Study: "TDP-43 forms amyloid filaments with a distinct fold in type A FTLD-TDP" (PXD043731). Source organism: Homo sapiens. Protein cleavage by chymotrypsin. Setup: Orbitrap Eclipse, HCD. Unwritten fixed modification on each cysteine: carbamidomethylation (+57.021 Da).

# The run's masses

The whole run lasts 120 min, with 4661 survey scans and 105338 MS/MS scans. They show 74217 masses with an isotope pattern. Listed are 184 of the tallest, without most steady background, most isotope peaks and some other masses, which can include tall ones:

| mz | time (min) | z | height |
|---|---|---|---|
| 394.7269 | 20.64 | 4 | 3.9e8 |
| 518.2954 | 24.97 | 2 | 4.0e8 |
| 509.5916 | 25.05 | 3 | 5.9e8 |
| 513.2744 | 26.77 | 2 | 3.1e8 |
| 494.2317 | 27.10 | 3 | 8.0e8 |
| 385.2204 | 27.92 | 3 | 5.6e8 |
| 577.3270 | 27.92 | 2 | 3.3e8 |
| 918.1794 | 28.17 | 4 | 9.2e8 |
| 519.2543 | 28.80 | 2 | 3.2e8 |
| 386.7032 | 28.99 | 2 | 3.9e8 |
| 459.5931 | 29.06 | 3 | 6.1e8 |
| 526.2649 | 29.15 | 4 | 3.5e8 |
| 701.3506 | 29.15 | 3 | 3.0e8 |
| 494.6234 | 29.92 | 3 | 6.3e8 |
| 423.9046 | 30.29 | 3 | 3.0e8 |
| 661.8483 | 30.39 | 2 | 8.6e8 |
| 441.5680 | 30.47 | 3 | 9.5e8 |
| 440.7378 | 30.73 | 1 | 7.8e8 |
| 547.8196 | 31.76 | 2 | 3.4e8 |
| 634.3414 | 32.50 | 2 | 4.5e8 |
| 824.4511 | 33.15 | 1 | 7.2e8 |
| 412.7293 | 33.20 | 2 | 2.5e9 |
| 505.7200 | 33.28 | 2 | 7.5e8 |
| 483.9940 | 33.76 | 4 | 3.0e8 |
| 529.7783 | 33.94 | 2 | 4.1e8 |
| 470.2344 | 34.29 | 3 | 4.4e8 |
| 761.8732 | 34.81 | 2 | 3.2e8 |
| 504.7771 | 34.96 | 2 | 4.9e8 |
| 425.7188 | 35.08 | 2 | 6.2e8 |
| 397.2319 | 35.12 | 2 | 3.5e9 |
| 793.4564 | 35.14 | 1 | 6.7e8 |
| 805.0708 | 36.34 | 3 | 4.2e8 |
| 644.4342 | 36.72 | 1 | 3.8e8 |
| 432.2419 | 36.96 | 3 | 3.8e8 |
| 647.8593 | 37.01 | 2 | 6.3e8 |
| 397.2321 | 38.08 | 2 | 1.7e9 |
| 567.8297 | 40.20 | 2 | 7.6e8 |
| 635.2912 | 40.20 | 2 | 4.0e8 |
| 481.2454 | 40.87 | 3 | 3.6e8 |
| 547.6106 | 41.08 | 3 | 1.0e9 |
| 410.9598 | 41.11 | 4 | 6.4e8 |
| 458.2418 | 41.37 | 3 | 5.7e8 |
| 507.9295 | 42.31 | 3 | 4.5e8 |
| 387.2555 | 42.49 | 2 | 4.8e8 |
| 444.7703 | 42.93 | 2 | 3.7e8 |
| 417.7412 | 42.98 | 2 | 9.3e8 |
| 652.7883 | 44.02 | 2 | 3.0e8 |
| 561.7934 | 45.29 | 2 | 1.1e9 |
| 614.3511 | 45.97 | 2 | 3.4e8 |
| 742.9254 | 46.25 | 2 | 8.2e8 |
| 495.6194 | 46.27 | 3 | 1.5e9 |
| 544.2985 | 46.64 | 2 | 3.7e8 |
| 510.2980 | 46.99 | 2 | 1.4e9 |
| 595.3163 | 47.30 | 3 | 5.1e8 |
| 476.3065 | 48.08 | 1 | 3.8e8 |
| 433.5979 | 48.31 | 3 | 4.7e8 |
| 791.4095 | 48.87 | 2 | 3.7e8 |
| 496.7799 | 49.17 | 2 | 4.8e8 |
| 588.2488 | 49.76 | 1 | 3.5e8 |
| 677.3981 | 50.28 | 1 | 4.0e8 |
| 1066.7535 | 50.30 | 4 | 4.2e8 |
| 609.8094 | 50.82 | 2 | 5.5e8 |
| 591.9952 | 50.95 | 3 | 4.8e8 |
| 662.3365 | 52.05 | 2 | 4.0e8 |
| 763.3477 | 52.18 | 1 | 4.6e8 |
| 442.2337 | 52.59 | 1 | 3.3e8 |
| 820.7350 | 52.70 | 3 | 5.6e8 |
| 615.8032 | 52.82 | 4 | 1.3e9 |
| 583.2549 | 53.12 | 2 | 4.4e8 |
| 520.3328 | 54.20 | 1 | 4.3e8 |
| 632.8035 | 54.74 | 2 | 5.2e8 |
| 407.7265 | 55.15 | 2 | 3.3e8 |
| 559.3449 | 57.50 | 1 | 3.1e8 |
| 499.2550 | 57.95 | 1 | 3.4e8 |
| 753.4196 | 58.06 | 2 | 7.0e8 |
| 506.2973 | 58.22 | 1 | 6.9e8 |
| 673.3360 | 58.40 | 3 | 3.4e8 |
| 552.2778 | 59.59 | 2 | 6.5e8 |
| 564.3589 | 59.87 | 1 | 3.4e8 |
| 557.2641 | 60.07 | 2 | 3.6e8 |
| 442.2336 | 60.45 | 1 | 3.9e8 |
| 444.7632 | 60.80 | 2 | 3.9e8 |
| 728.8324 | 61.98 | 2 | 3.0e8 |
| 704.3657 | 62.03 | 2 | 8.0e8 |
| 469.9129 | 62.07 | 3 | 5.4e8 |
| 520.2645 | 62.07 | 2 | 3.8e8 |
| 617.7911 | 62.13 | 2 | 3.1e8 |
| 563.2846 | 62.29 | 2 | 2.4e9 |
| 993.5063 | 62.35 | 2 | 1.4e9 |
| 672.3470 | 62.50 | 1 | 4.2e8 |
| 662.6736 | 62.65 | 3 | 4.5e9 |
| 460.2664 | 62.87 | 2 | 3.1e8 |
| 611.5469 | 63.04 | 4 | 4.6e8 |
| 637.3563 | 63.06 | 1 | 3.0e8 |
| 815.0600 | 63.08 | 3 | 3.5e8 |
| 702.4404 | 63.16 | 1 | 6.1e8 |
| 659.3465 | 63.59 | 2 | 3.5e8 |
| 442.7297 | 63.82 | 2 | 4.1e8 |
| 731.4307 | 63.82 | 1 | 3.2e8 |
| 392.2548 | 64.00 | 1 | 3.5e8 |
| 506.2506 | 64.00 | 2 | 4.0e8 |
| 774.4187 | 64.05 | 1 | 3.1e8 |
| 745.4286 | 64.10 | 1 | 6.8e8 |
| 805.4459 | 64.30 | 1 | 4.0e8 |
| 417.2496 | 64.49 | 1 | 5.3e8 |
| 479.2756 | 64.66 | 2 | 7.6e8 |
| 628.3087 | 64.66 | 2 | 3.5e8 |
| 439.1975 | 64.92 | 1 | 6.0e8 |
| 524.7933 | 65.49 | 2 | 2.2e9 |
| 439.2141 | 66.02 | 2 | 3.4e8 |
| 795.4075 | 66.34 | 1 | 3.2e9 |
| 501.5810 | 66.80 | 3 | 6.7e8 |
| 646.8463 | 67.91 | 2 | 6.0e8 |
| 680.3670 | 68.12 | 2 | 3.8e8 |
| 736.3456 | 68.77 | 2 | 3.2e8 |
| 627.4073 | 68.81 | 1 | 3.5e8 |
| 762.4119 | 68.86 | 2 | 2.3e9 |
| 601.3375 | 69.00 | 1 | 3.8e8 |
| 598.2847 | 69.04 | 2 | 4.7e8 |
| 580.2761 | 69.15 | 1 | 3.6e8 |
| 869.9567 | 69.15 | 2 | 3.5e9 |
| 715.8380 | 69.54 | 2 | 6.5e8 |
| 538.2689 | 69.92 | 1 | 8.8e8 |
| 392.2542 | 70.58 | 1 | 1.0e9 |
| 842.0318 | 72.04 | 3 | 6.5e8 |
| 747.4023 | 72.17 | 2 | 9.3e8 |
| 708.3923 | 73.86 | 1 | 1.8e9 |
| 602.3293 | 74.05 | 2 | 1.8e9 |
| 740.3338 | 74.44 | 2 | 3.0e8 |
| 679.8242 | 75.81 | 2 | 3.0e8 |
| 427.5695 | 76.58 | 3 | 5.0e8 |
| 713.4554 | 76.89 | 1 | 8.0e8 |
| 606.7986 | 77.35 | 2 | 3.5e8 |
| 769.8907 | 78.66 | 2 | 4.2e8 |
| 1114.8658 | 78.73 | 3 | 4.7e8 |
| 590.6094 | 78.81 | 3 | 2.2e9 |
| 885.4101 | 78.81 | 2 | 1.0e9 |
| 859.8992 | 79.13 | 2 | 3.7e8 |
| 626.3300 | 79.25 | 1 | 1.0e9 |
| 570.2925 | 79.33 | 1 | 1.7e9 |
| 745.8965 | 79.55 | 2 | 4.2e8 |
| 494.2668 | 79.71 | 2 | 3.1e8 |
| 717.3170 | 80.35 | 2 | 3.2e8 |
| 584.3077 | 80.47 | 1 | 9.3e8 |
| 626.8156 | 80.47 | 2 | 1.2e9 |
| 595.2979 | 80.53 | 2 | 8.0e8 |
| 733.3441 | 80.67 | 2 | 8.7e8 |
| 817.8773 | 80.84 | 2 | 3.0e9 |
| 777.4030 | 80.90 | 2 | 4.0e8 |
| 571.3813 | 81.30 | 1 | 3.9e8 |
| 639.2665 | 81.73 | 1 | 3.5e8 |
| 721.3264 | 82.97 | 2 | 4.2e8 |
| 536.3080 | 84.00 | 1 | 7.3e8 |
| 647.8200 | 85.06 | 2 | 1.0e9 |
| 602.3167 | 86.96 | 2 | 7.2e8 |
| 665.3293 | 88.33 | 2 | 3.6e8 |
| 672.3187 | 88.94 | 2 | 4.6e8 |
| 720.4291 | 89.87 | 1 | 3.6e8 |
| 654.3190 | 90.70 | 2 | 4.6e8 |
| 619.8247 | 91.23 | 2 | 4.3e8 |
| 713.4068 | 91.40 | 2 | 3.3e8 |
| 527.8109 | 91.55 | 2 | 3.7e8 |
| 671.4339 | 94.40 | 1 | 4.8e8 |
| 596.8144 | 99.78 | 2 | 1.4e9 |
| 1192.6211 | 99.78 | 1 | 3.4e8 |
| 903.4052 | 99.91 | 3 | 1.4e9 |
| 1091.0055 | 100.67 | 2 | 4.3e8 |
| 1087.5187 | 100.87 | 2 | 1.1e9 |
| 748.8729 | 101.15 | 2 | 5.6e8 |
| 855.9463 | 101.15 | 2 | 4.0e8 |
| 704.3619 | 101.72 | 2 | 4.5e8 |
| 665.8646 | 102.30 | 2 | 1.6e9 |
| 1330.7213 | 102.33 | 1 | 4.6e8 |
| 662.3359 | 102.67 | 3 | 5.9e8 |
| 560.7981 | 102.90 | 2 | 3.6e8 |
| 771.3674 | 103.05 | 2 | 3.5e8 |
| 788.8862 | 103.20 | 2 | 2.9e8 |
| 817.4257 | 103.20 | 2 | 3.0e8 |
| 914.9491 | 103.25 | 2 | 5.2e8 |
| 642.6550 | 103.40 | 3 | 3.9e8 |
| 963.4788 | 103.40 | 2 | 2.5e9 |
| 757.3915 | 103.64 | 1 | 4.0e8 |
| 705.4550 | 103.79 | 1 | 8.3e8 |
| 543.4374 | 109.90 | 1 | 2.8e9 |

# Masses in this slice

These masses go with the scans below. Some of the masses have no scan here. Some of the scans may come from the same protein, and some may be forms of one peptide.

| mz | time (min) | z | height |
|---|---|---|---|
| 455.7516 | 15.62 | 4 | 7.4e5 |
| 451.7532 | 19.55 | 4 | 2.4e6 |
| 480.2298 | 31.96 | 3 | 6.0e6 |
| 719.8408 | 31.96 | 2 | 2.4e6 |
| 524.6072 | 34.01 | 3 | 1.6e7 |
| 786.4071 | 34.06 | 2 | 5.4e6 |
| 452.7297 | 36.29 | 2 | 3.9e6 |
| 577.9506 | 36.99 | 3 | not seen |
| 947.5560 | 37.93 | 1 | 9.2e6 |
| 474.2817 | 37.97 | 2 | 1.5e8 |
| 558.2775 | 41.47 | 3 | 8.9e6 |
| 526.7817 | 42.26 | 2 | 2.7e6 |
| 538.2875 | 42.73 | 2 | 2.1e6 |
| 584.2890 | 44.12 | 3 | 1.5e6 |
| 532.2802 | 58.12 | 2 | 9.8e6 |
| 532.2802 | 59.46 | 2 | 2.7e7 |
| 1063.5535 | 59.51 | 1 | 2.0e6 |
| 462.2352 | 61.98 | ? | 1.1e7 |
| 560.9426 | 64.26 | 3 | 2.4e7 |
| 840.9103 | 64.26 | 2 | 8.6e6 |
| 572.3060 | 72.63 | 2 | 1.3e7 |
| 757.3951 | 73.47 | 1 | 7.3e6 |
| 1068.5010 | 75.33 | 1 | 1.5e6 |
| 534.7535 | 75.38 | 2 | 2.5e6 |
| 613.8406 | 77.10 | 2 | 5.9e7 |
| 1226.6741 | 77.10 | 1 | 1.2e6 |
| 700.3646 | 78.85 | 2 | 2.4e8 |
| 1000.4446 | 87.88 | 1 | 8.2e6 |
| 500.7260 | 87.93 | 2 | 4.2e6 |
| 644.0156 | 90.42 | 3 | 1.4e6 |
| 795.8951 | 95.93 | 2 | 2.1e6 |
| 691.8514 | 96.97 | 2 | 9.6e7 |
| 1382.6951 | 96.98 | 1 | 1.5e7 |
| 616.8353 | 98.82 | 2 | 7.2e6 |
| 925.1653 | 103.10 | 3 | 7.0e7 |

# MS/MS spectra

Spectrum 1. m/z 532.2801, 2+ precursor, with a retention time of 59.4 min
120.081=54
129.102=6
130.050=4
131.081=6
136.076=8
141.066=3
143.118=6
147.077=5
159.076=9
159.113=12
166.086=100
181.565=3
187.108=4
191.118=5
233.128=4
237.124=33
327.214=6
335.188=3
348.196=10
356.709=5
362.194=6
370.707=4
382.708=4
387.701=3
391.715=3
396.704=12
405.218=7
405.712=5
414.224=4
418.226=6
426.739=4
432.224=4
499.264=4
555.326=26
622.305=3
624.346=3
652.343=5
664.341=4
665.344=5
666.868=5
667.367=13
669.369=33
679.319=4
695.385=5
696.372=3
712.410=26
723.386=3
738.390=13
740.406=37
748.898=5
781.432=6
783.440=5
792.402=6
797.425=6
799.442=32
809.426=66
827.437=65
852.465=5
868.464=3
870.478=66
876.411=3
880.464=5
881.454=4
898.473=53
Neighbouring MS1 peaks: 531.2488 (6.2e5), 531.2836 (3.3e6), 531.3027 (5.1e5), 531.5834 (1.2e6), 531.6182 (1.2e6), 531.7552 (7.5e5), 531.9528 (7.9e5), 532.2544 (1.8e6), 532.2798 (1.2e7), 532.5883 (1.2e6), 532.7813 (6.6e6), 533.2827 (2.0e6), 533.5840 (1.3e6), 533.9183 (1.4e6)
Best candidate: GIRLDNASAF (prob. 99%)
Source protein: Pyruvate carboxylase, mitochondrial (PC, P11498)
Assigned peaks: imm(F) (120.081) | int AS-CO (131.081) | int AS-H2O (141.066) | a2 (143.118) | int AS (159.076) | y1 (166.086) | y2 (237.124) | b3 (327.214) | b6++ (335.188) | b7-NH3++ (362.194) | b7++ (370.707) | b8-H2O++ (405.218) | b8-NH3++ (405.712) | b8++ (414.224) | int RLDN (499.264) | b5 (555.326) | b6-NH3 (652.343) | b6 (669.369) | a7 (712.410) | b7-NH3 (723.386) | b7 (740.406) | a8 (799.442) | b8-H2O (809.426) | b8 (827.437) | a9 (870.478) | b9-H2O (880.464) | b9-NH3 (881.454) | b9 (898.473)

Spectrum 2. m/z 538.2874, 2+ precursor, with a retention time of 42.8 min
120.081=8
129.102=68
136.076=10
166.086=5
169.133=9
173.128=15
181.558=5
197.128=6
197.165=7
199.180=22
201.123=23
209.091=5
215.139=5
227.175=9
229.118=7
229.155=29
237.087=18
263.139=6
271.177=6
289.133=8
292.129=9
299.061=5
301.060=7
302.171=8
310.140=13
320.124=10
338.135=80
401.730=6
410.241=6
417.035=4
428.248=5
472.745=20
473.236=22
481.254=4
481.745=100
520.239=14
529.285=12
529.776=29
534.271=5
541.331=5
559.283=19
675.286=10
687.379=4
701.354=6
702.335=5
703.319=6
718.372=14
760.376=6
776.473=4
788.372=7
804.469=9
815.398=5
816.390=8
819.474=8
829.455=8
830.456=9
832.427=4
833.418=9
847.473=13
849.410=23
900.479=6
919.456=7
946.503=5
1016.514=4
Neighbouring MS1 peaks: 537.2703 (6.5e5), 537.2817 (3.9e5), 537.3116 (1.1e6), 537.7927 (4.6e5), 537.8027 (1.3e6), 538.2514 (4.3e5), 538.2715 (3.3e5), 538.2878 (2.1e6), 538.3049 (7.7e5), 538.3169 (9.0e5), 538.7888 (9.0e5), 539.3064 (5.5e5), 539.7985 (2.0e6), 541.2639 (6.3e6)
Best candidate: RSGEGMGIRL (prob. 90%)
Source protein: Pyruvate carboxylase, mitochondrial (PC, P11498)
Assigned peaks: y2-NH3 (271.177) | b9++ (472.745) | precursor-H2O++ (529.285) | precursor-NH3++ (529.776) | b7 (675.286) | a8 (760.376) | b8 (788.372) | y8-NH3 (815.398) | y8 (832.427) | y9 (919.456)

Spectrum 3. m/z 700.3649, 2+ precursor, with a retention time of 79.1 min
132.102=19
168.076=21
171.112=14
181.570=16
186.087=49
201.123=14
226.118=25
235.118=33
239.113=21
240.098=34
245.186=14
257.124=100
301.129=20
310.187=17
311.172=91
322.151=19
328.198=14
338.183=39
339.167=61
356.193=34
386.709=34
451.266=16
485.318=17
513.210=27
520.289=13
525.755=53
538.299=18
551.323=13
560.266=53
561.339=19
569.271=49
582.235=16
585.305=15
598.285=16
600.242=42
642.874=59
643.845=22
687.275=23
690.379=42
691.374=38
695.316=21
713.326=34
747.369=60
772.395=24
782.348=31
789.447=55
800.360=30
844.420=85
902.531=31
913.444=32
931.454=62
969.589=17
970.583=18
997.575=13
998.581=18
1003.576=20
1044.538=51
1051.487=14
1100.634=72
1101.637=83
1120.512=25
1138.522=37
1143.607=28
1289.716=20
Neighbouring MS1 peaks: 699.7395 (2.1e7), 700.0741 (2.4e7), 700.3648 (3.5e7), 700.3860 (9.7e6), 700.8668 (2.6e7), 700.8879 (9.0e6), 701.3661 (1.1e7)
Best candidate: QGAVISPHYDSLL (prob. 99%)
Source protein: Pyruvate carboxylase, mitochondrial (PC, P11498)
Assigned peaks: y1 (132.102) | b2-H2O (168.076) | int AV (171.112) | b2 (186.087) | int IS (201.123) | int PH (235.118) | b3-H2O (239.113) | b3-NH3 (240.098) | y2 (245.186) | b3 (257.124) | int HY (301.129) | int SPH (322.151) | a4 (328.198) | b4-H2O (338.183) | b4-NH3 (339.167) | b4 (356.193) | b8-H2O++ (386.709) | b5-H2O (451.266) | int PHYD (513.210) | b10-H2O++ (525.755) | b6-H2O (538.299) | b11-H2O++ (569.271) | int PHYDS (600.242) | int PHYDSL (713.326) | y6 (747.369) | y7 (844.420) | y8-H2O (913.444) | y8 (931.454) | y9 (1044.538) | b10-NH3 (1051.487) | b11-NH3 (1138.522) | y10 (1143.607)
Further peaks fit a co-eluting peptide: TRKVPQVSTPTLVEVSRSL/3 at m/z 699.74, with b4 (485.318) | y5 (561.339) | y6 (690.379) | y7 (789.447) | y8 (902.531) | b9 (997.575) | y9 (1003.576) | y10 (1100.634)

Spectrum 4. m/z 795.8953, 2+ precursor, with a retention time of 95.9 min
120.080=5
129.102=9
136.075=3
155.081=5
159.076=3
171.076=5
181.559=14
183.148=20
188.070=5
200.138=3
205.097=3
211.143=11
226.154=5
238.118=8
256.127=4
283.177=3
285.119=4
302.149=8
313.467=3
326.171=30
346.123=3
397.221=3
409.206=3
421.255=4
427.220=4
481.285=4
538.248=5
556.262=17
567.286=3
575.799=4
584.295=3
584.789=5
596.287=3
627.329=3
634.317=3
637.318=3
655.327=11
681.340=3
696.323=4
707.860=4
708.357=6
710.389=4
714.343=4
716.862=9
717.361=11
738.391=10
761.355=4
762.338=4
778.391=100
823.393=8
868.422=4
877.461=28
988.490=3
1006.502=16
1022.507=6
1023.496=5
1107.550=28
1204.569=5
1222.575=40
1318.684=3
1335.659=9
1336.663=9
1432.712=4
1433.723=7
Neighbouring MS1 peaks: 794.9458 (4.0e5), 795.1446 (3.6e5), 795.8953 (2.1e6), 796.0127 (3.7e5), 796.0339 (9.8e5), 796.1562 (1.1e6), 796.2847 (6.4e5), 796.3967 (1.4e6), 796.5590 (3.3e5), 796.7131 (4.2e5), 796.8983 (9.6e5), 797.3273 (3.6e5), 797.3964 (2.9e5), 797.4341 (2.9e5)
Best candidate: GTPLDTEVPMERVF (prob. 99%)
Source protein: Pyruvate carboxylase, mitochondrial (PC, P11498)
Assigned peaks: imm(F) (120.080) | b2 (159.076) | int PL-CO (183.148) | int PL (211.143) | b3-H2O (238.118) | b3 (256.127) | int PLD (326.171) | int DTE (346.123) | y3 (421.255) | int TPLD (427.220) | int PLDTE (556.262) | int PLDTEV (655.327) | y5 (681.340) | b7-H2O (696.323) | y12-H2O++ (707.860) | y12-H2O++ isotope (708.357) | y12++ (716.862) | y12++ isotope (717.361) | y6-NH3 (761.355) | y6 (778.391) | y7 (877.461) | y8-H2O (988.490) | y8 (1006.502) | y9 (1107.550) | y10-H2O (1204.569) | y10 (1222.575) | y11 (1335.659) | y11 isotope (1336.663) | y12 (1432.712)

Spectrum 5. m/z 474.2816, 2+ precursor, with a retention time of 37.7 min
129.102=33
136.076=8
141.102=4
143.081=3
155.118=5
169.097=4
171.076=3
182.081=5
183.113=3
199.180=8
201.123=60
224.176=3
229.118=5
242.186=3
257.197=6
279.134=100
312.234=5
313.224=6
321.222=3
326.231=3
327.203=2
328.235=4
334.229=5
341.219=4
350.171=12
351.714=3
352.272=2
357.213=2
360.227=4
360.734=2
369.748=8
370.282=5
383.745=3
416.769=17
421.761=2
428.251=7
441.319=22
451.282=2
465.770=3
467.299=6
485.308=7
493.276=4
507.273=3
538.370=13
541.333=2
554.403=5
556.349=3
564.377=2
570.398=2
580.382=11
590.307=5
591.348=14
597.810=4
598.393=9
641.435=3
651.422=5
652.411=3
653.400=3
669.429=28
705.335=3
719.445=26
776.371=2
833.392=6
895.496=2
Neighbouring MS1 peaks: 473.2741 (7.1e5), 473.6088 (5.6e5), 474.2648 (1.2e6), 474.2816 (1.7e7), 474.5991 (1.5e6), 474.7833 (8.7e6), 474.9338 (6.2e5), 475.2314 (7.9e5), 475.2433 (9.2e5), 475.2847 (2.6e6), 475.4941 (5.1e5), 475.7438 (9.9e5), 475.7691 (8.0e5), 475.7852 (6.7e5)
Best candidate: DLKKIAPY (prob. 99%)
Source protein: Pyruvate carboxylase, mitochondrial (PC, P11498)
Assigned peaks: imm(Y) (136.076) | int AP-CO (141.102) | int AP (169.097) | y1 (182.081) | a2 (201.123) | b2 (229.118) | int LK (242.186) | int KK (257.197) | y2 (279.134) | int KIA (313.224) | y3 (350.171) | y6-NH3++ (351.714) | b3 (357.213) | y6++ (360.227) | int LKK (370.282) | b7++ (383.745) | y7++ (416.769) | int KKIA (441.319) | precursor-NH3++ (465.770) | b4-H2O (467.299) | b4 (485.308) | a5 (570.398) | b5-H2O (580.382) | y5 (591.348) | b5 (598.393) | a6 (641.435) | b6-H2O (651.422) | b6 (669.429) | y6 (719.445)

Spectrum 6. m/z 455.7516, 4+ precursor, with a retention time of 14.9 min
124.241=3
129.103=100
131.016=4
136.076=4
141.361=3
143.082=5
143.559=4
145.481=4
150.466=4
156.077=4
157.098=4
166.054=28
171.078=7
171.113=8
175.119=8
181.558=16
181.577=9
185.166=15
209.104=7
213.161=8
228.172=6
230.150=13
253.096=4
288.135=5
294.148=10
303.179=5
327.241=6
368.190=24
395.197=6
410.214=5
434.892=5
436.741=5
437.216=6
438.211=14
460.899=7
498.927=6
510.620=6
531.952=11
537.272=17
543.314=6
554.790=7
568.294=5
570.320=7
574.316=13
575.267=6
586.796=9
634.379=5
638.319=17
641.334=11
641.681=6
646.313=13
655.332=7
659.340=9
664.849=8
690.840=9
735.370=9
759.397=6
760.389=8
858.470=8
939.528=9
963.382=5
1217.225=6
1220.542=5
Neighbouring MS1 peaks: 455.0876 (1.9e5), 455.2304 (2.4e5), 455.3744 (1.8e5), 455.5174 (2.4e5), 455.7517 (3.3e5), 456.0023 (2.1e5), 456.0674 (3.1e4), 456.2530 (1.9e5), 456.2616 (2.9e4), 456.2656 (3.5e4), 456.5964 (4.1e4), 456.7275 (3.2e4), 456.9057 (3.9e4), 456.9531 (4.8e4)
Best candidate: VKVIAHGKDHPTAATKM[+15.9949] (prob. 99%)
Source protein: Pyruvate carboxylase, mitochondrial (PC, P11498)
Assigned peaks: y1 (166.054) | b2 (228.172) | y2-CH4SO (230.150) | y2 (294.148) | b3 (327.241) | y7++ (368.190) | y3 (395.197) | y12+++ (437.216) | int HGKD (438.211) | y13+++ (460.899) | y5 (537.272) | b10++ (543.314) | y11-CH4SO++ (554.790) | y16+++ (574.316) | y11++ (586.796) | y6 (638.319) | y12-H2O++ (646.313) | y12++ (655.332) | y13++ (690.840) | y7 (735.370)

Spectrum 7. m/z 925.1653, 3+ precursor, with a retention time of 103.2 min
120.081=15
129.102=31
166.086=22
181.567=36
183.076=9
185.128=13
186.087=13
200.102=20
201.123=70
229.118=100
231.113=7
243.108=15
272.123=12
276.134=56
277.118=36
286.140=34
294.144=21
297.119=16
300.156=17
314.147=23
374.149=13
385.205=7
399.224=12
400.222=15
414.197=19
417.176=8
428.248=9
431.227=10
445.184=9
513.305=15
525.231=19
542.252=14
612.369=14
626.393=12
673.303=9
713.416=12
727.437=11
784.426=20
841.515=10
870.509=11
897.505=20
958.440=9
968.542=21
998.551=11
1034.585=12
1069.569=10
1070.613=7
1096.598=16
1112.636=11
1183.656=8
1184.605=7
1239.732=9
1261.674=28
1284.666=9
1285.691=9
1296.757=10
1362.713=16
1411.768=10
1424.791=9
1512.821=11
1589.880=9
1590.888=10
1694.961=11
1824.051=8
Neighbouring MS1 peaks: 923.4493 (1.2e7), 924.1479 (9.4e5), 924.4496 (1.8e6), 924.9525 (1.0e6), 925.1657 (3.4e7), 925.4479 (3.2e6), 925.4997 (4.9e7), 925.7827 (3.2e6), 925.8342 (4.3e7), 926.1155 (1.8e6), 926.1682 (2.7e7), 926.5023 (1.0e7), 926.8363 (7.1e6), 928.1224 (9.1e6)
Best candidate: VEANQMLGDLIKVTPSSKIVGDLAQF (prob. 90%)
Source protein: Pyruvate carboxylase, mitochondrial (PC, P11498)
Assigned peaks: imm(F) (120.081) | y1 (166.086) | a2 (201.123) | b2 (229.118) | int PSS (272.123) | y2-H2O (276.134) | y2-NH3 (277.118) | int LGD (286.140) | y2 (294.144) | b3 (300.156) | int ANQ (314.147) | int NQM (374.149) | int VTPS (385.205) | int LGDL (399.224) | b4 (414.197) | int MLGD (417.176) | int ANQM (445.184) | int PSSKI (513.305) | b5-NH3 (525.231) | b5 (542.252) | int PSSKIV (612.369) | b6 (673.303) | b9 (958.440) | b11 (1184.605) | y12 (1261.674) | y13 (1362.713) | b13 (1411.768) | b14 (1512.821) | y15 (1589.880) | y15 isotope (1590.888)

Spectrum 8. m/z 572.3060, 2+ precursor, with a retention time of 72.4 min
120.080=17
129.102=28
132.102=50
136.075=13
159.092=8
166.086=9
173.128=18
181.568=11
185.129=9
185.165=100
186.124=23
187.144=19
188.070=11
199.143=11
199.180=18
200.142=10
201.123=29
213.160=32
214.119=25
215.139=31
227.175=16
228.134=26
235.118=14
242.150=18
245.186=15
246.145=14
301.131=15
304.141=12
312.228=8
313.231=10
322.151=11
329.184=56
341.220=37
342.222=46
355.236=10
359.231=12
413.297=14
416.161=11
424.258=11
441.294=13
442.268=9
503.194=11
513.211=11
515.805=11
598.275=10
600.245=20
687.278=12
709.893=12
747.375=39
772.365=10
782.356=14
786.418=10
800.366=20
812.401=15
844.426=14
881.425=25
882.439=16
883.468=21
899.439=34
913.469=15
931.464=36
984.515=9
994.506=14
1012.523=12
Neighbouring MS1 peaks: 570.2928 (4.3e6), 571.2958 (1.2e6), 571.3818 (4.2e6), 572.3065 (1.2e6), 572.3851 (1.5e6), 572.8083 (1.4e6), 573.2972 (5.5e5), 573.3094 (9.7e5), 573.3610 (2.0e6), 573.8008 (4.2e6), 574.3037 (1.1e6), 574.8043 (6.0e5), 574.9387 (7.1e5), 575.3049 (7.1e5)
Compared with scan 3, this peptide measures about 256.12 Da lighter. Recurring here: scan 3's y1, y2, y6, y7 and y8.
Best candidate: VISPHYDSLL (prob. 99%)
Source protein: Pyruvate carboxylase, mitochondrial (PC, P11498)
Assigned peaks: y1 (132.102) | imm(Y) (136.075) | a2 (185.165) | b2 (213.160) | y2-H2O (227.175) | y2 (245.186) | int HYD (416.161) | int HYDS (503.194) | int PHYD (513.211) | int PHYDS (600.245) | y6 (747.375) | b7 (812.401) | y7 (844.426) | b8-H2O (881.425) | b8 (899.439) | y8 (931.464) | b9-H2O (994.506) | b9 (1012.523)

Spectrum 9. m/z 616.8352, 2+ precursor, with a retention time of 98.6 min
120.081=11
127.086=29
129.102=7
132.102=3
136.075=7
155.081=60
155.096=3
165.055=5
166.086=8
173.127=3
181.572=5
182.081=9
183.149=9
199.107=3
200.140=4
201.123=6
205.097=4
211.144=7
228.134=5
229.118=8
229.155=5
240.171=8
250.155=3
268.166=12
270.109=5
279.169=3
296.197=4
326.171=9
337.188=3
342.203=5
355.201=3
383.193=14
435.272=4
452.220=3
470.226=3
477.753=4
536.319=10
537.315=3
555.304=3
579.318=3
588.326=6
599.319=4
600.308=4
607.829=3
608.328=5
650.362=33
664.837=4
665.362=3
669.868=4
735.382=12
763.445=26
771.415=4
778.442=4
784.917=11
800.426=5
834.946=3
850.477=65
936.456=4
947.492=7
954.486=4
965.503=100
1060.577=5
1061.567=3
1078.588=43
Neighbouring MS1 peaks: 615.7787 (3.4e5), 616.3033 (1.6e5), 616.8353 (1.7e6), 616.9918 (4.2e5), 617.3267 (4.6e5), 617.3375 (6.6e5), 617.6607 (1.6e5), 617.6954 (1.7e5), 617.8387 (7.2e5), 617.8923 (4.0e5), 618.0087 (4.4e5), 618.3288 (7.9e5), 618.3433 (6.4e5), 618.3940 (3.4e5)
Best candidate: GPLDSLNTRLF (prob. 99%)
Source protein: Pyruvate carboxylase, mitochondrial (PC, P11498)
Assigned peaks: imm(F) (120.081) | a2 (127.086) | b2 (155.081) | y1 (166.086) | int SL-CO (173.127) | int PL-CO (183.149) | int LN-CO (200.140) | int SL (201.123) | int PL (211.144) | int LN (228.134) | int LD (229.118) | a3 (240.171) | b3-H2O (250.155) | b3 (268.166) | y2 (279.169) | int PLD (326.171) | b4 (383.193) | y3 (435.272) | b5 (470.226) | b9++ (477.753) | y4 (536.319) | y10-H2O++ (579.318) | y10++ (588.326) | precursor-H2O++ (607.829) | precursor-NH3++ (608.328) | y5 (650.362) | y6 (763.445) | y7 (850.477) | y8-H2O (947.492) | y8 (965.503) | y9-H2O (1060.577) | y9-NH3 (1061.567) | y9 (1078.588)

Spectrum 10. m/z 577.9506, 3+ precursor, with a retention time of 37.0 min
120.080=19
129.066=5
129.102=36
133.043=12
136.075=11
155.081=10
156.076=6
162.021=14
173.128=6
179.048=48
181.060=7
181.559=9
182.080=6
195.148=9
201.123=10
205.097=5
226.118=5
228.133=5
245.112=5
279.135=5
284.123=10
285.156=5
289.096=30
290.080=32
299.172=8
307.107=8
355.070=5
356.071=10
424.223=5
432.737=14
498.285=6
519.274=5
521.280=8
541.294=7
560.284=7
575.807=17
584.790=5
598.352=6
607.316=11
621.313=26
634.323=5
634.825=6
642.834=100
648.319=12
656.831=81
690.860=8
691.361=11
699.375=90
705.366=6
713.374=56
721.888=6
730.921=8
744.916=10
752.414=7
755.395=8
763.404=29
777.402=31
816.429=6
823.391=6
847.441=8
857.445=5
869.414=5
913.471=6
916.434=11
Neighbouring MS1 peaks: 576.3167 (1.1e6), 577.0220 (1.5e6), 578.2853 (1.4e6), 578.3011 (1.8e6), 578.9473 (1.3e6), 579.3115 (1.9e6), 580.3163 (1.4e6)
Best candidate: RQENIRINGCAIQC (prob. 90%)
Source protein: Pyruvate carboxylase, mitochondrial (PC, P11498)
Assigned peaks: imm(C(cam)) (133.043) | y1 (179.048) | int ING (285.156) | y2-H2O (289.096) | y2-NH3 (290.080) | y2 (307.107) | b9++ (541.294) | b10++ (621.313) | b11-NH3++ (648.319) | b11++ (656.831) | b12++ (713.374) | b13++ (777.402)

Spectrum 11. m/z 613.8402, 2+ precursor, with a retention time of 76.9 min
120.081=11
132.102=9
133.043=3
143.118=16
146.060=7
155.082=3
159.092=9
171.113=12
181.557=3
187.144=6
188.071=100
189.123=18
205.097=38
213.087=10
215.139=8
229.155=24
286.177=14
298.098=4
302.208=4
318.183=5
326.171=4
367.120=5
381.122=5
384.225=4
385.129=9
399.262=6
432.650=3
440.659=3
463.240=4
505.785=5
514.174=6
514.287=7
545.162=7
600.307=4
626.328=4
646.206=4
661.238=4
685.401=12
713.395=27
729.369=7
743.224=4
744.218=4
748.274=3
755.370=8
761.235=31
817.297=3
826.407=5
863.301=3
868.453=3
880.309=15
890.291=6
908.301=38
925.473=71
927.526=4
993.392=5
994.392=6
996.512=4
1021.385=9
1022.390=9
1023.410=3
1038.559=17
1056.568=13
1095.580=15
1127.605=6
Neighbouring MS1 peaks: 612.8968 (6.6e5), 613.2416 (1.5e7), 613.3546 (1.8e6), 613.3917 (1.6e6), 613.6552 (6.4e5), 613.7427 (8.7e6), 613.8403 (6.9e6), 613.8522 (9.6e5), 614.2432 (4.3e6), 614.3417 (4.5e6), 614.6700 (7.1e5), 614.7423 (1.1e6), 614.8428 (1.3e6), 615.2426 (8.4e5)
Best candidate: VAEGRSLPDLGL (prob. 99%)
Source protein: Pyruvate carboxylase, mitochondrial (PC, P11498)
Assigned peaks: y1 (132.102) | a2 (143.118) | b2 (171.113) | y2 (189.123) | y3 (302.208) | int LPD (326.171) | b9++ (463.240) | y5 (514.287) | b6 (600.307) | a7 (685.401) | b7 (713.395) | b9 (925.473) | y9 (927.526) | b10 (1038.559) | y10 (1056.568) | b11 (1095.580) | y11 (1127.605)

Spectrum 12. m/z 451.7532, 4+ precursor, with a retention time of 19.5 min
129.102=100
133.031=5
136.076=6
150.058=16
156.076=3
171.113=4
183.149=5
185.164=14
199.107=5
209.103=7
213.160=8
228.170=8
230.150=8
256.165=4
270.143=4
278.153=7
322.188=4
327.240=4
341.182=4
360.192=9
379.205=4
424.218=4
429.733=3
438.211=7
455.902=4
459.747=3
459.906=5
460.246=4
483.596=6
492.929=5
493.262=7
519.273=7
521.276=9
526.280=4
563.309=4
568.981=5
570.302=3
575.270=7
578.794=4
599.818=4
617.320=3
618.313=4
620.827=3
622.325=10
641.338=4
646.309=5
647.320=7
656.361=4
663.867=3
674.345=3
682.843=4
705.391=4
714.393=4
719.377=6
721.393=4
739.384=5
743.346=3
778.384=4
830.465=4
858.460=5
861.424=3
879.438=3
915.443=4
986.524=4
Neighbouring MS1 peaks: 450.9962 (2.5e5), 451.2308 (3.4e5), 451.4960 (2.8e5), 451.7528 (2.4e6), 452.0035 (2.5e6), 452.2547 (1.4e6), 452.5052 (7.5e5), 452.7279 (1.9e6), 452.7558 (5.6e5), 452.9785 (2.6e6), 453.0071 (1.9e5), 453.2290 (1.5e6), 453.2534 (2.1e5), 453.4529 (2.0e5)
Against scan 6, this peptide measures about 15.99 Da lighter. Recurring here: that scan's b2 and b3. Moved by the same mass: that scan's y1 to 150.058, y2 to 278.153, y3 to 379.205, y5 to 521.276, y6 to 622.325.
Best candidate: VKVIAHGKDHPTAATKM (prob. 99%)
Source protein: Pyruvate carboxylase, mitochondrial (PC, P11498)
Assigned peaks: y1 (150.058) | b2 (228.170) | int PTA (270.143) | y2 (278.153) | int IAH (322.188) | b3 (327.240) | int PTAA (341.182) | y7++ (360.192) | y3 (379.205) | int HGKD (438.211) | y14+++ (493.262) | y5 (521.276) | y15+++ (526.280) | y16+++ (568.981) | y11++ (578.794) | y6 (622.325) | y12++ (647.320) | y13++ (682.843) | y7 (719.377) | y14++ (739.384)

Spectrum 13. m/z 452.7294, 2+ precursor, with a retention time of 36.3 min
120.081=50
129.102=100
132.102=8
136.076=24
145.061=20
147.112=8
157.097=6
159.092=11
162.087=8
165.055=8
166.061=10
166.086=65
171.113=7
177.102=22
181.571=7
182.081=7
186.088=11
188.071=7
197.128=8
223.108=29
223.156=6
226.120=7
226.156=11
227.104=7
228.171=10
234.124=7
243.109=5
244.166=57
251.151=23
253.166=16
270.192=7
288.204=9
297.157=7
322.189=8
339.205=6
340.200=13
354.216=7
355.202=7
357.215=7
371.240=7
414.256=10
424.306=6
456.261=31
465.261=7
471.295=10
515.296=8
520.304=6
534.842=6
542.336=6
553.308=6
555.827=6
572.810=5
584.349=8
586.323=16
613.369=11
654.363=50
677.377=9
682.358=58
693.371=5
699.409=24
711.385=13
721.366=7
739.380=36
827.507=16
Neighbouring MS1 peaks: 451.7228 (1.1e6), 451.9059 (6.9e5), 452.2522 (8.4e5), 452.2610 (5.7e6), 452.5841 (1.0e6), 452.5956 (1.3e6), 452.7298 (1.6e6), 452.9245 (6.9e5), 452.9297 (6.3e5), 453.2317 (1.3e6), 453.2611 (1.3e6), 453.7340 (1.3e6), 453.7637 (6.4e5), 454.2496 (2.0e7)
Best candidate: LREGPEGF (prob. 99%)
Source protein: Pyruvate carboxylase, mitochondrial (PC, P11498)
Assigned peaks: imm(F) (120.081) | y1 (166.086) | y2 (223.108) | b2-NH3 (253.166) | b2 (270.192) | a3 (371.240) | b4 (456.261) | b5 (553.308) | a6 (654.363) | b6 (682.358) | a7 (711.385) | b7-H2O (721.366) | b7 (739.380)

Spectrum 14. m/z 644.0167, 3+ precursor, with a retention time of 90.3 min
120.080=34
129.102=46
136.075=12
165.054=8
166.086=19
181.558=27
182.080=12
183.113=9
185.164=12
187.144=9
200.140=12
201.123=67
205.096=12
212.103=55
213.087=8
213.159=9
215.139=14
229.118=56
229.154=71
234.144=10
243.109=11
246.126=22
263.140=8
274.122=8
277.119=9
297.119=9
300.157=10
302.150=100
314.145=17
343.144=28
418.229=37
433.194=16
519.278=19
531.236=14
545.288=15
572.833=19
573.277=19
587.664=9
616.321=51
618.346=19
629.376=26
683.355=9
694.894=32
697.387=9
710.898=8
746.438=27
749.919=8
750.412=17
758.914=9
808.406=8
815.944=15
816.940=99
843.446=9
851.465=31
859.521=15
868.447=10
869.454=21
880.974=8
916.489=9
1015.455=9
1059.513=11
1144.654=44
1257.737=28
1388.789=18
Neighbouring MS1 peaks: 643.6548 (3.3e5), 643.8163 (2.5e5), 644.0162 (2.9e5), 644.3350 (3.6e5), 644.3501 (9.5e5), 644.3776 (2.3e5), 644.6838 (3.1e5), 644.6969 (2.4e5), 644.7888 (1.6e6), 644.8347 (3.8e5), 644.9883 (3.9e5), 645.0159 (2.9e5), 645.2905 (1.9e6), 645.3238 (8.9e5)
Relative to scan 7, this peptide measures about 843.45 Da lighter. Shared peaks include that scan's b2 and b3. Moved by the same mass: that scan's y12 to 418.229 (y4 here), y13 to 519.278 (y5 here), y15 to 746.438 (y7 here).
Best candidate: VEANQMLGDLIKVTPSSK (prob. 99%)
Source protein: Pyruvate carboxylase, mitochondrial (PC, P11498)
Assigned peaks: y1-H2O (129.102) | a2 (201.123) | b2 (229.118) | y2 (234.144) | b3 (300.157) | int ANQ (314.145) | y4 (418.229) | y5 (519.278) | y11++ (572.833) | y6 (618.346) | y12++ (629.376) | y13++ (694.894) | b13-H2O++ (697.387) | y7 (746.438) | y14-H2O++ (749.919) | y14-NH3++ (750.412) | y14++ (758.914) | y15++ (815.944) | y16++ (851.465) | y8 (859.521) | y11 (1144.654) | y12 (1257.737) | y13 (1388.789)

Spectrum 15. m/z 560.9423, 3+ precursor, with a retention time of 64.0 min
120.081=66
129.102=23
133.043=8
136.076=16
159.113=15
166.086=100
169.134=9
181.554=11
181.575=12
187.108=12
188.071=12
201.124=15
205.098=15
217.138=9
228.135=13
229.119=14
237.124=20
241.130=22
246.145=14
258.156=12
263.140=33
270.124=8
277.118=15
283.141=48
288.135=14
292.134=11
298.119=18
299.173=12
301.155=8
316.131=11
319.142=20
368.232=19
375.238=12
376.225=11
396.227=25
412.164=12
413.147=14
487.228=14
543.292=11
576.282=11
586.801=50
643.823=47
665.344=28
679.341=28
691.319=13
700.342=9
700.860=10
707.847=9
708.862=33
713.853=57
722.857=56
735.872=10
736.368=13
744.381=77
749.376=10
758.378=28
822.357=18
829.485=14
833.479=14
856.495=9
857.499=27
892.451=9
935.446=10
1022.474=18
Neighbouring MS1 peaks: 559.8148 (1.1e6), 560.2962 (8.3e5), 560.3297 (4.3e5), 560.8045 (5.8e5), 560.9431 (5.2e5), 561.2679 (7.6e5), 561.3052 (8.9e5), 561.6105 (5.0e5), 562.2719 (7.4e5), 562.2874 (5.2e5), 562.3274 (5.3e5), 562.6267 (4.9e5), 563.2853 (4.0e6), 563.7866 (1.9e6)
Relative to scan 1, the neutral mass is about 617.26 Da heavier. Recurring here: scan 1's y1 and y2. Shifted by that mass, divided by the ion's charge: that scan's b6++ to 643.823 (b12++ here), b7++ to 679.341 (b13++ here), b8++ to 722.857 (b14++ here).
Best candidate: RSGEGMGIRLDNASAF (prob. 90%)
Source protein: Pyruvate carboxylase, mitochondrial (PC, P11498)
Assigned peaks: imm(F) (120.081) | y1 (166.086) | y2 (237.124) | b5 (487.228) | b11++ (586.801) | b12++ (643.823) | b13++ (679.341) | b14-H2O++ (713.853) | b14++ (722.857) | b15-H2O++ (749.376) | b15++ (758.378)

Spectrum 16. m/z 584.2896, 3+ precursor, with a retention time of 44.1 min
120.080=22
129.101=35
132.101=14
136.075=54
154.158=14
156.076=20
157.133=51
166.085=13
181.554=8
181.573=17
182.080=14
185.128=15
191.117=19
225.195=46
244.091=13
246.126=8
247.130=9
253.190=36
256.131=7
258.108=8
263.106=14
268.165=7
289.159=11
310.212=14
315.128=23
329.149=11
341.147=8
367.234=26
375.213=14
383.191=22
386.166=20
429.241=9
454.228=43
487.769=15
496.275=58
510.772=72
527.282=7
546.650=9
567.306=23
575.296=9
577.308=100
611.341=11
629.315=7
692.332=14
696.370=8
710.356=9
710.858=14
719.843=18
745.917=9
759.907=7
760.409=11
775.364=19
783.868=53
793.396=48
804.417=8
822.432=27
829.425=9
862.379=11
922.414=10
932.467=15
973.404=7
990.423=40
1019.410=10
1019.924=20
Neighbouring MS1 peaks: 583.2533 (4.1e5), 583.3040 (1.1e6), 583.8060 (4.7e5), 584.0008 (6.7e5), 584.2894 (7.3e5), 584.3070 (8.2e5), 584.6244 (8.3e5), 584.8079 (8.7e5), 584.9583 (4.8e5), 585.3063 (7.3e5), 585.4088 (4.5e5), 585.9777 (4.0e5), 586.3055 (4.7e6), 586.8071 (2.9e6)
Best candidate: AIQCRVTTEDPARSF (prob. 99%)
Source protein: Pyruvate carboxylase, mitochondrial (PC, P11498)
Assigned peaks: imm(F) (120.080) | a2 (157.133) | y1 (166.085) | b2 (185.128) | y5++ (289.159) | y5 (577.308) | b5 (629.315) | y6 (692.332) | y12++ (719.843) | y13++ (783.868) | b14++ (793.396) | b7 (829.425) | y8 (922.414)

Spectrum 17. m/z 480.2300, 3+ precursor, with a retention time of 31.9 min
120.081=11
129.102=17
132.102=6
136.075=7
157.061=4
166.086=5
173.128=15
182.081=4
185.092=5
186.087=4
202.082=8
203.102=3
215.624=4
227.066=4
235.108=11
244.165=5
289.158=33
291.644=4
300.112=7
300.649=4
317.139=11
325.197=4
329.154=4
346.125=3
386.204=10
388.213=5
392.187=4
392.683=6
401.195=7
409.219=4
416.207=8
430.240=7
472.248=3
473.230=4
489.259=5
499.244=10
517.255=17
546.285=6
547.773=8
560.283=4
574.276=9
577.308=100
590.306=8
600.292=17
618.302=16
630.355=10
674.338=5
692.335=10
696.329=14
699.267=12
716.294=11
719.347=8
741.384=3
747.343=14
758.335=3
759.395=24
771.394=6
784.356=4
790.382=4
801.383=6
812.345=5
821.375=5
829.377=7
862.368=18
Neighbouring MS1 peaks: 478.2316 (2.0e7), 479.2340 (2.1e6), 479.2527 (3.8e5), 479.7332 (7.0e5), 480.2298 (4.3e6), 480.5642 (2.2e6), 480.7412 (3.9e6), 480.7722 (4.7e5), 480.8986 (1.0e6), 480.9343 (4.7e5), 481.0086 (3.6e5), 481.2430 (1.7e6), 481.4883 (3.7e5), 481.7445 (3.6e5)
Against scan 16, the neutral mass is about 312.18 Da lighter. Recurring here: scan 16's y1, y5, y5++ and y6. Moved by the same mass: that scan's b5 to 317.139 (b2 here), b7 to 517.255 (b4 here).
Best candidate: CRVTTEDPARSF (prob. 99%)
Source protein: Pyruvate carboxylase, mitochondrial (PC, P11498)
Assigned peaks: imm(F) (120.081) | y1 (166.086) | int TT-H2O (185.092) | int TT (203.102) | y2-H2O (235.108) | y5++ (289.158) | b2-NH3 (300.112) | b5-H2O++ (300.649) | b2 (317.139) | int PAR (325.197) | int TED (346.125) | a3 (388.213) | y3 (409.219) | b3 (416.207) | a4 (489.259) | b4-H2O (499.244) | b4 (517.255) | y5-NH3 (560.283) | y5 (577.308) | a5 (590.306) | b5-H2O (600.292) | b5 (618.302) | y6 (692.335) | a6 (719.347) | b6 (747.343) | y7 (821.375) | b7 (862.368)

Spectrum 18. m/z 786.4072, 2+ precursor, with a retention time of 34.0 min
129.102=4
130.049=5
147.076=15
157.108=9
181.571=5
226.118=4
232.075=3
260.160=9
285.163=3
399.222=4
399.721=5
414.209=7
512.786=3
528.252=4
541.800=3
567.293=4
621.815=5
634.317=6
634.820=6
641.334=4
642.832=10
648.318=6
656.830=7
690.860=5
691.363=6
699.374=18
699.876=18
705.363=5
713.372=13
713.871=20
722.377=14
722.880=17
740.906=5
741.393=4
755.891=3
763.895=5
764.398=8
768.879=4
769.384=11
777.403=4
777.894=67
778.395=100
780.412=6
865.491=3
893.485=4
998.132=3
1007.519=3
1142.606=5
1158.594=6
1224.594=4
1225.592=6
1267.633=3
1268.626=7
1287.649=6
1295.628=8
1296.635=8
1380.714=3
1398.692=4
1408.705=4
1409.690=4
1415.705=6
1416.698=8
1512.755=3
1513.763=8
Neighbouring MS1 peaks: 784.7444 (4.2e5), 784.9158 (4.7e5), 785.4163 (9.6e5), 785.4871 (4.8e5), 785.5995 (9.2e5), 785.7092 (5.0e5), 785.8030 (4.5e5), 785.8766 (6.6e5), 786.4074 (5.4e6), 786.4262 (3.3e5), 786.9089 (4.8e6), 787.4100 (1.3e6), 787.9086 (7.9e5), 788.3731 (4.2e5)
Compared with scan 10, the neutral mass is about 160.03 Da lighter. Recurring here: that scan's b11++ and b12++. Shifted by that mass: that scan's y2 to 147.076 (y1 here).
Best candidate: RQENIRINGCAIQ (prob. 99%)
Source protein: Pyruvate carboxylase, mitochondrial (PC, P11498)
Assigned peaks: y1-NH3 (130.049) | y1 (147.076) | y2 (260.160) | b2 (285.163) | b6++ (399.222) | b3 (414.209) | b8++ (512.786) | b4 (528.252) | b5 (641.334) | b11-NH3++ (648.318) | b11++ (656.830) | b12++ (713.372) | b12++ isotope (713.871) | precursor-H2O++ (777.403) | precursor-NH3++ (777.894) | precursor-NH3++ isotope (778.395) | b6-NH3 (780.412) | b7-NH3 (893.485) | y10 (1158.594) | b10-NH3 (1224.594) | y11 (1287.649) | b11-NH3 (1295.628) | b11-NH3 isotope (1296.635) | b12-NH3 (1408.705) | y12 (1415.705) | y12 isotope (1416.698)

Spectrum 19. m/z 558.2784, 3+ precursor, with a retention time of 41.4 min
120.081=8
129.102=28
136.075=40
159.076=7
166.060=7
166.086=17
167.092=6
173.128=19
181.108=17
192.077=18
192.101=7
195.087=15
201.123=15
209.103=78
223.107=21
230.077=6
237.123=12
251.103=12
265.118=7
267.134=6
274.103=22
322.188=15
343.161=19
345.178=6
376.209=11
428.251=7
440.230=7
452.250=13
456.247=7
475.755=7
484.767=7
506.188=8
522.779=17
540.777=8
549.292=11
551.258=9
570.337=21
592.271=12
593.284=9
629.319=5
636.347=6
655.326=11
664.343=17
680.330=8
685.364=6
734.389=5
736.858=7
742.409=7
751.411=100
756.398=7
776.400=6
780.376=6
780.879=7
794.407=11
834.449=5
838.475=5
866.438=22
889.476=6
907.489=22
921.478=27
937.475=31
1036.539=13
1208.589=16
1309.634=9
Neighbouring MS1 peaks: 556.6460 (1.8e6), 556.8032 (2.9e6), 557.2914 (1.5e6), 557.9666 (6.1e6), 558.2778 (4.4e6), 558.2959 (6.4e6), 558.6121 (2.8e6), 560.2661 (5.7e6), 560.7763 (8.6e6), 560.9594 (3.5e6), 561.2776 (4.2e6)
Best candidate: ISYTGDVADPSRTKY (prob. 99%)
Source protein: Pyruvate carboxylase, mitochondrial (PC, P11498)
Assigned peaks: imm(Y) (136.075) | a2 (173.128) | b2 (201.123) | int TGD (274.103) | int GDVA (343.161) | y6++ (376.209) | int PSRTK (570.337) | y5-H2O (636.347) | y12++ (655.326) | y6-NH3 (734.389) | y13++ (736.858) | y6 (751.411) | y14++ (780.376) | y14++ isotope (780.879) | y7 (866.438) | y8 (937.475) | y9 (1036.539) | y11 (1208.589) | y12 (1309.634)

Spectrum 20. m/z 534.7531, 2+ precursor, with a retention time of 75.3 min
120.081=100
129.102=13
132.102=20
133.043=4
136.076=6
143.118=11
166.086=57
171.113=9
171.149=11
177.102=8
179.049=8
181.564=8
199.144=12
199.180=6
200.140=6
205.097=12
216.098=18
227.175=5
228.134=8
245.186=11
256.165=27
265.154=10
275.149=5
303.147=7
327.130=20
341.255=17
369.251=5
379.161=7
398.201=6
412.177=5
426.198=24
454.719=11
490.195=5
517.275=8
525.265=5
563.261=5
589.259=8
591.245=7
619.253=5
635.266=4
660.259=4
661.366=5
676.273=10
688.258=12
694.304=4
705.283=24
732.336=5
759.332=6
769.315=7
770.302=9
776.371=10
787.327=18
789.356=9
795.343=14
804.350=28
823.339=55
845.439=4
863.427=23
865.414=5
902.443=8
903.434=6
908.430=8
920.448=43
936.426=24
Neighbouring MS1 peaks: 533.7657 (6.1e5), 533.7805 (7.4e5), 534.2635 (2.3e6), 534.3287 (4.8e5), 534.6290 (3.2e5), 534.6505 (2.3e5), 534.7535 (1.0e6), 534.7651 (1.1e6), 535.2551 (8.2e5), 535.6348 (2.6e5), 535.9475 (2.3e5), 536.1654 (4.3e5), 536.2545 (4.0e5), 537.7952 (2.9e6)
Best candidate: TNYPDNVVF (prob. 99%)
Source protein: Pyruvate carboxylase, mitochondrial (PC, P11498)
Assigned peaks: imm(F) (120.081) | imm(Y) (136.076) | y1 (166.086) | b2 (216.098) | y2 (265.154) | int PDN (327.130) | b3 (379.161) | int PDNV (426.198) | int NYPD (490.195) | int PDNVV (525.265) | b5 (591.245) | b6-NH3 (688.258) | b6 (705.283) | b7-NH3 (787.327) | b7 (804.350)

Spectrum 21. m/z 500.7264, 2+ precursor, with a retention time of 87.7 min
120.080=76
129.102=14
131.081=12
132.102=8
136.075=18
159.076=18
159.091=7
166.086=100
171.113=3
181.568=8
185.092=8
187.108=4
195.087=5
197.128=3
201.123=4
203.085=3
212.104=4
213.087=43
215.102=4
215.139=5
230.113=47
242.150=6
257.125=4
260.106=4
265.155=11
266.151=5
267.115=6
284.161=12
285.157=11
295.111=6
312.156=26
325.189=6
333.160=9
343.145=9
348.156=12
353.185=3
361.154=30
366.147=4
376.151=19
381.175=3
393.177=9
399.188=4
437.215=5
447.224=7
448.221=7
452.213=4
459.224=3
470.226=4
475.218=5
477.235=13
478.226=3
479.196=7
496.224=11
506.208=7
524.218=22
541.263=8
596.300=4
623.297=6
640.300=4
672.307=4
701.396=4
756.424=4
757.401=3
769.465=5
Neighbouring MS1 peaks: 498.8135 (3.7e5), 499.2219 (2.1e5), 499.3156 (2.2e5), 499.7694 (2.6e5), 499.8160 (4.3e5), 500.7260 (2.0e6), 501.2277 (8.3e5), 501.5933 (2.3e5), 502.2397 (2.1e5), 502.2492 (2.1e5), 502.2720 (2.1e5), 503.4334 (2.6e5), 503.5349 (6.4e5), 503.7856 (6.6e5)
Best candidate: SAAMYPDVF (prob. 99%)
Source protein: Pyruvate carboxylase, mitochondrial (PC, P11498)
Assigned peaks: imm(F) (120.080) | a2 (131.081) | imm(Y) (136.075) | b2 (159.076) | y1 (166.086) | int PD-CO (185.092) | int DV-CO (187.108) | int AM (203.085) | b3-H2O (212.104) | int PD (213.087) | int DV (215.102) | b3 (230.113) | y2 (265.155) | int MY-CO (267.115) | int MY (295.111) | int PDV (312.156) | a4 (333.160) | b4-H2O (343.145) | b4 (361.154) | int AMY (366.147) | int YPD (376.151) | y4-H2O (459.224) | int YPDV (475.218) | y4 (477.235) | a5 (496.224) | b5-H2O (506.208) | b5 (524.218) | y5 (640.300)

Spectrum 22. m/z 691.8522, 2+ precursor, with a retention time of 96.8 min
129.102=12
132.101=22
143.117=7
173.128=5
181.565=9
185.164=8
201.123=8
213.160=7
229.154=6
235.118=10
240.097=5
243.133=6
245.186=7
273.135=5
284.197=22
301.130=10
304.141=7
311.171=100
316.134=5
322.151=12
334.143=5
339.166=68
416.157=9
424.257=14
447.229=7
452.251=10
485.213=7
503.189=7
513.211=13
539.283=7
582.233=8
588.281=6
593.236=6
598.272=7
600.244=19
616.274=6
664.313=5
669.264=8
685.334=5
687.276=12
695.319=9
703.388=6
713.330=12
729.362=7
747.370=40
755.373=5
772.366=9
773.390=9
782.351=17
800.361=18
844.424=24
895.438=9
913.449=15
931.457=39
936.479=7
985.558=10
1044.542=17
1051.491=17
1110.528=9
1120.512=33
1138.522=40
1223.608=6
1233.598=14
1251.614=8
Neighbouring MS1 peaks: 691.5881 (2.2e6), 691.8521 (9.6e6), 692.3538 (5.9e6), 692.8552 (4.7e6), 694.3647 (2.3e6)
Compared with scan 3, the neutral mass is about 17.03 Da lighter. Recurring here: scan 3's y1, y2, y6, y7, y8 and y9. Moved by the same mass: that scan's b3 to 240.097, b4 to 339.166.
Best candidate: [-17.0265]-QGAVISPHYDSLL (prob. 99%)
Source protein: Pyruvate carboxylase, mitochondrial (PC, P11498)
Assigned peaks: y1 (132.101) | int IS-CO (173.128) | int VI-CO (185.164) | int IS (201.123) | int VI (213.160) | int PH (235.118) | b3 (240.097) | y2 (245.186) | int HY-CO (273.135) | int AVI (284.197) | int HY (301.130) | int SPH-H2O (304.141) | a4 (311.171) | int SPH (322.151) | b4 (339.166) | int HYD (416.157) | a5 (424.257) | b5 (452.251) | int SPHY (485.213) | int HYDS (503.189) | int PHYD (513.211) | b6 (539.283) | int PHYDS (600.244) | int PHYDSL (713.330) | y6-H2O (729.362) | y6 (747.370) | b8-H2O (755.373) | b8 (773.390) | y7 (844.424) | y8-H2O (913.449) | y8 (931.457) | y9 (1044.542) | b10 (1051.491) | a11 (1110.528) | b11-H2O (1120.512) | b11 (1138.522) | a12 (1223.608) | b12-H2O (1233.598) | b12 (1251.614)

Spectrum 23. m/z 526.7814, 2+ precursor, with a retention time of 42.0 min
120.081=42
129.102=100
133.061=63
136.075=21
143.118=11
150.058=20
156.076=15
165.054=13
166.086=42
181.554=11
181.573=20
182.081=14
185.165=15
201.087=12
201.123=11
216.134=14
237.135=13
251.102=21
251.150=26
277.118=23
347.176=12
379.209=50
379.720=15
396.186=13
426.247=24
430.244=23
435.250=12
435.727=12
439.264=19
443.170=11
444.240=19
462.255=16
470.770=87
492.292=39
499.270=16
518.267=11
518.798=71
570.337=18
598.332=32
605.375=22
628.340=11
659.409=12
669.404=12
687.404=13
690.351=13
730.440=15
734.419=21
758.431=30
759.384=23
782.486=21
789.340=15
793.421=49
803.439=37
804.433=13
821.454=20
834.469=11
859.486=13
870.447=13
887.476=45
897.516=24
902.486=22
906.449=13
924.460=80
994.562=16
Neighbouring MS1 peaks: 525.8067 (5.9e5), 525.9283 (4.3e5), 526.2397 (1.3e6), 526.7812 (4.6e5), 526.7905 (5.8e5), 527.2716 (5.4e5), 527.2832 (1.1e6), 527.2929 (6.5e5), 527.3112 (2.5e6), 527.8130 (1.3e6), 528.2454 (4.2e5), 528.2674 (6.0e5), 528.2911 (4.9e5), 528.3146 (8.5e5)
Best candidate: KMSRALAEF (prob. 99%)
Source protein: Pyruvate carboxylase, mitochondrial (PC, P11498)
Assigned peaks: imm(F) (120.081) | y1 (166.086) | y2-H2O (277.118) | b3 (347.176) | b7++ (379.720) | b8-NH3++ (435.727) | b8++ (444.240) | precursor-NH3++ (518.267) | b6 (687.404) | a7 (730.440) | b7 (758.431) | y7 (793.421) | a8 (859.486) | b8-NH3 (870.447) | b8 (887.476) | y8-H2O (906.449) | y8 (924.460)

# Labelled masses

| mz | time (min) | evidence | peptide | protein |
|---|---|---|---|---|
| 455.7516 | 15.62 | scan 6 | VKVIAHGKDHPTAATKM[+15.9949] | PC |
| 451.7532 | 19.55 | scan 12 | VKVIAHGKDHPTAATKM | PC |
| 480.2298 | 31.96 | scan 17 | CRVTTEDPARSF | PC |
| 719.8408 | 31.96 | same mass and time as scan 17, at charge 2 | CRVTTEDPARSF | PC |
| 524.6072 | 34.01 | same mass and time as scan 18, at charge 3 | RQENIRINGCAIQ | PC |
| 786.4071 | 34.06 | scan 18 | RQENIRINGCAIQ | PC |
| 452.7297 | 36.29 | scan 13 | LREGPEGF | PC |
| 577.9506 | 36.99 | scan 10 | RQENIRINGCAIQC | PC |
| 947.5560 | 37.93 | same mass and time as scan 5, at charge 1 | DLKKIAPY | PC |
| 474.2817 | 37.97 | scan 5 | DLKKIAPY | PC |
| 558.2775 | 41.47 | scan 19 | ISYTGDVADPSRTKY | PC |
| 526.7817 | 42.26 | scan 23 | KMSRALAEF | PC |
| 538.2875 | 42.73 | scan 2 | RSGEGMGIRL | PC |
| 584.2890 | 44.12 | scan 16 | AIQCRVTTEDPARSF | PC |
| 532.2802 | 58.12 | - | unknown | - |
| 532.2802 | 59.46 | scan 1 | GIRLDNASAF | PC |
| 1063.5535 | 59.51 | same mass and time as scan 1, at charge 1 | GIRLDNASAF | PC |
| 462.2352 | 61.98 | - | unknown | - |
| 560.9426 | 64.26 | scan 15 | RSGEGMGIRLDNASAF | PC |
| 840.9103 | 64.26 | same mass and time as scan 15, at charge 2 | RSGEGMGIRLDNASAF | PC |
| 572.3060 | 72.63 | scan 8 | VISPHYDSLL | PC |
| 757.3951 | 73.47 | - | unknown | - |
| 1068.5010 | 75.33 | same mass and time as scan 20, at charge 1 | TNYPDNVVF | PC |
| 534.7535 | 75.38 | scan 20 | TNYPDNVVF | PC |
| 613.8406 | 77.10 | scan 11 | VAEGRSLPDLGL | PC |
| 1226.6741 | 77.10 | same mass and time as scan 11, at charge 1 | VAEGRSLPDLGL | PC |
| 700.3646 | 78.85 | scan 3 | QGAVISPHYDSLL | PC |
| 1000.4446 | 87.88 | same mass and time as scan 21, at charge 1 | SAAMYPDVF | PC |
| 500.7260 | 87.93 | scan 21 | SAAMYPDVF | PC |
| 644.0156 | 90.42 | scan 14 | VEANQMLGDLIKVTPSSK | PC |
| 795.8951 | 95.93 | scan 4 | GTPLDTEVPMERVF | PC |
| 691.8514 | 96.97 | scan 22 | [-17.0265]-QGAVISPHYDSLL | PC |
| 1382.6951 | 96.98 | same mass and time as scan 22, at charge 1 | [-17.0265]-QGAVISPHYDSLL | PC |
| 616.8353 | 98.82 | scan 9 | GPLDSLNTRLF | PC |
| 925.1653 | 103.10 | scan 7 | VEANQMLGDLIKVTPSSKIVGDLAQF | PC |

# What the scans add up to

- Scans 1, 2, 3, 4, 5, 6, 7, 8, 9, 10, 11, 12, 13, 14, 15, 16, 17, 18, 19, 20, 21, 22 and 23: 21 peptides of Pyruvate carboxylase, mitochondrial (PC, P11498). These scans cover residues 351-387, 398-450, 546-553, 586-593, 652-660, 704-718, 819-832, 895-920, 1009-1017 and 1028-1038 of its 1178 residues.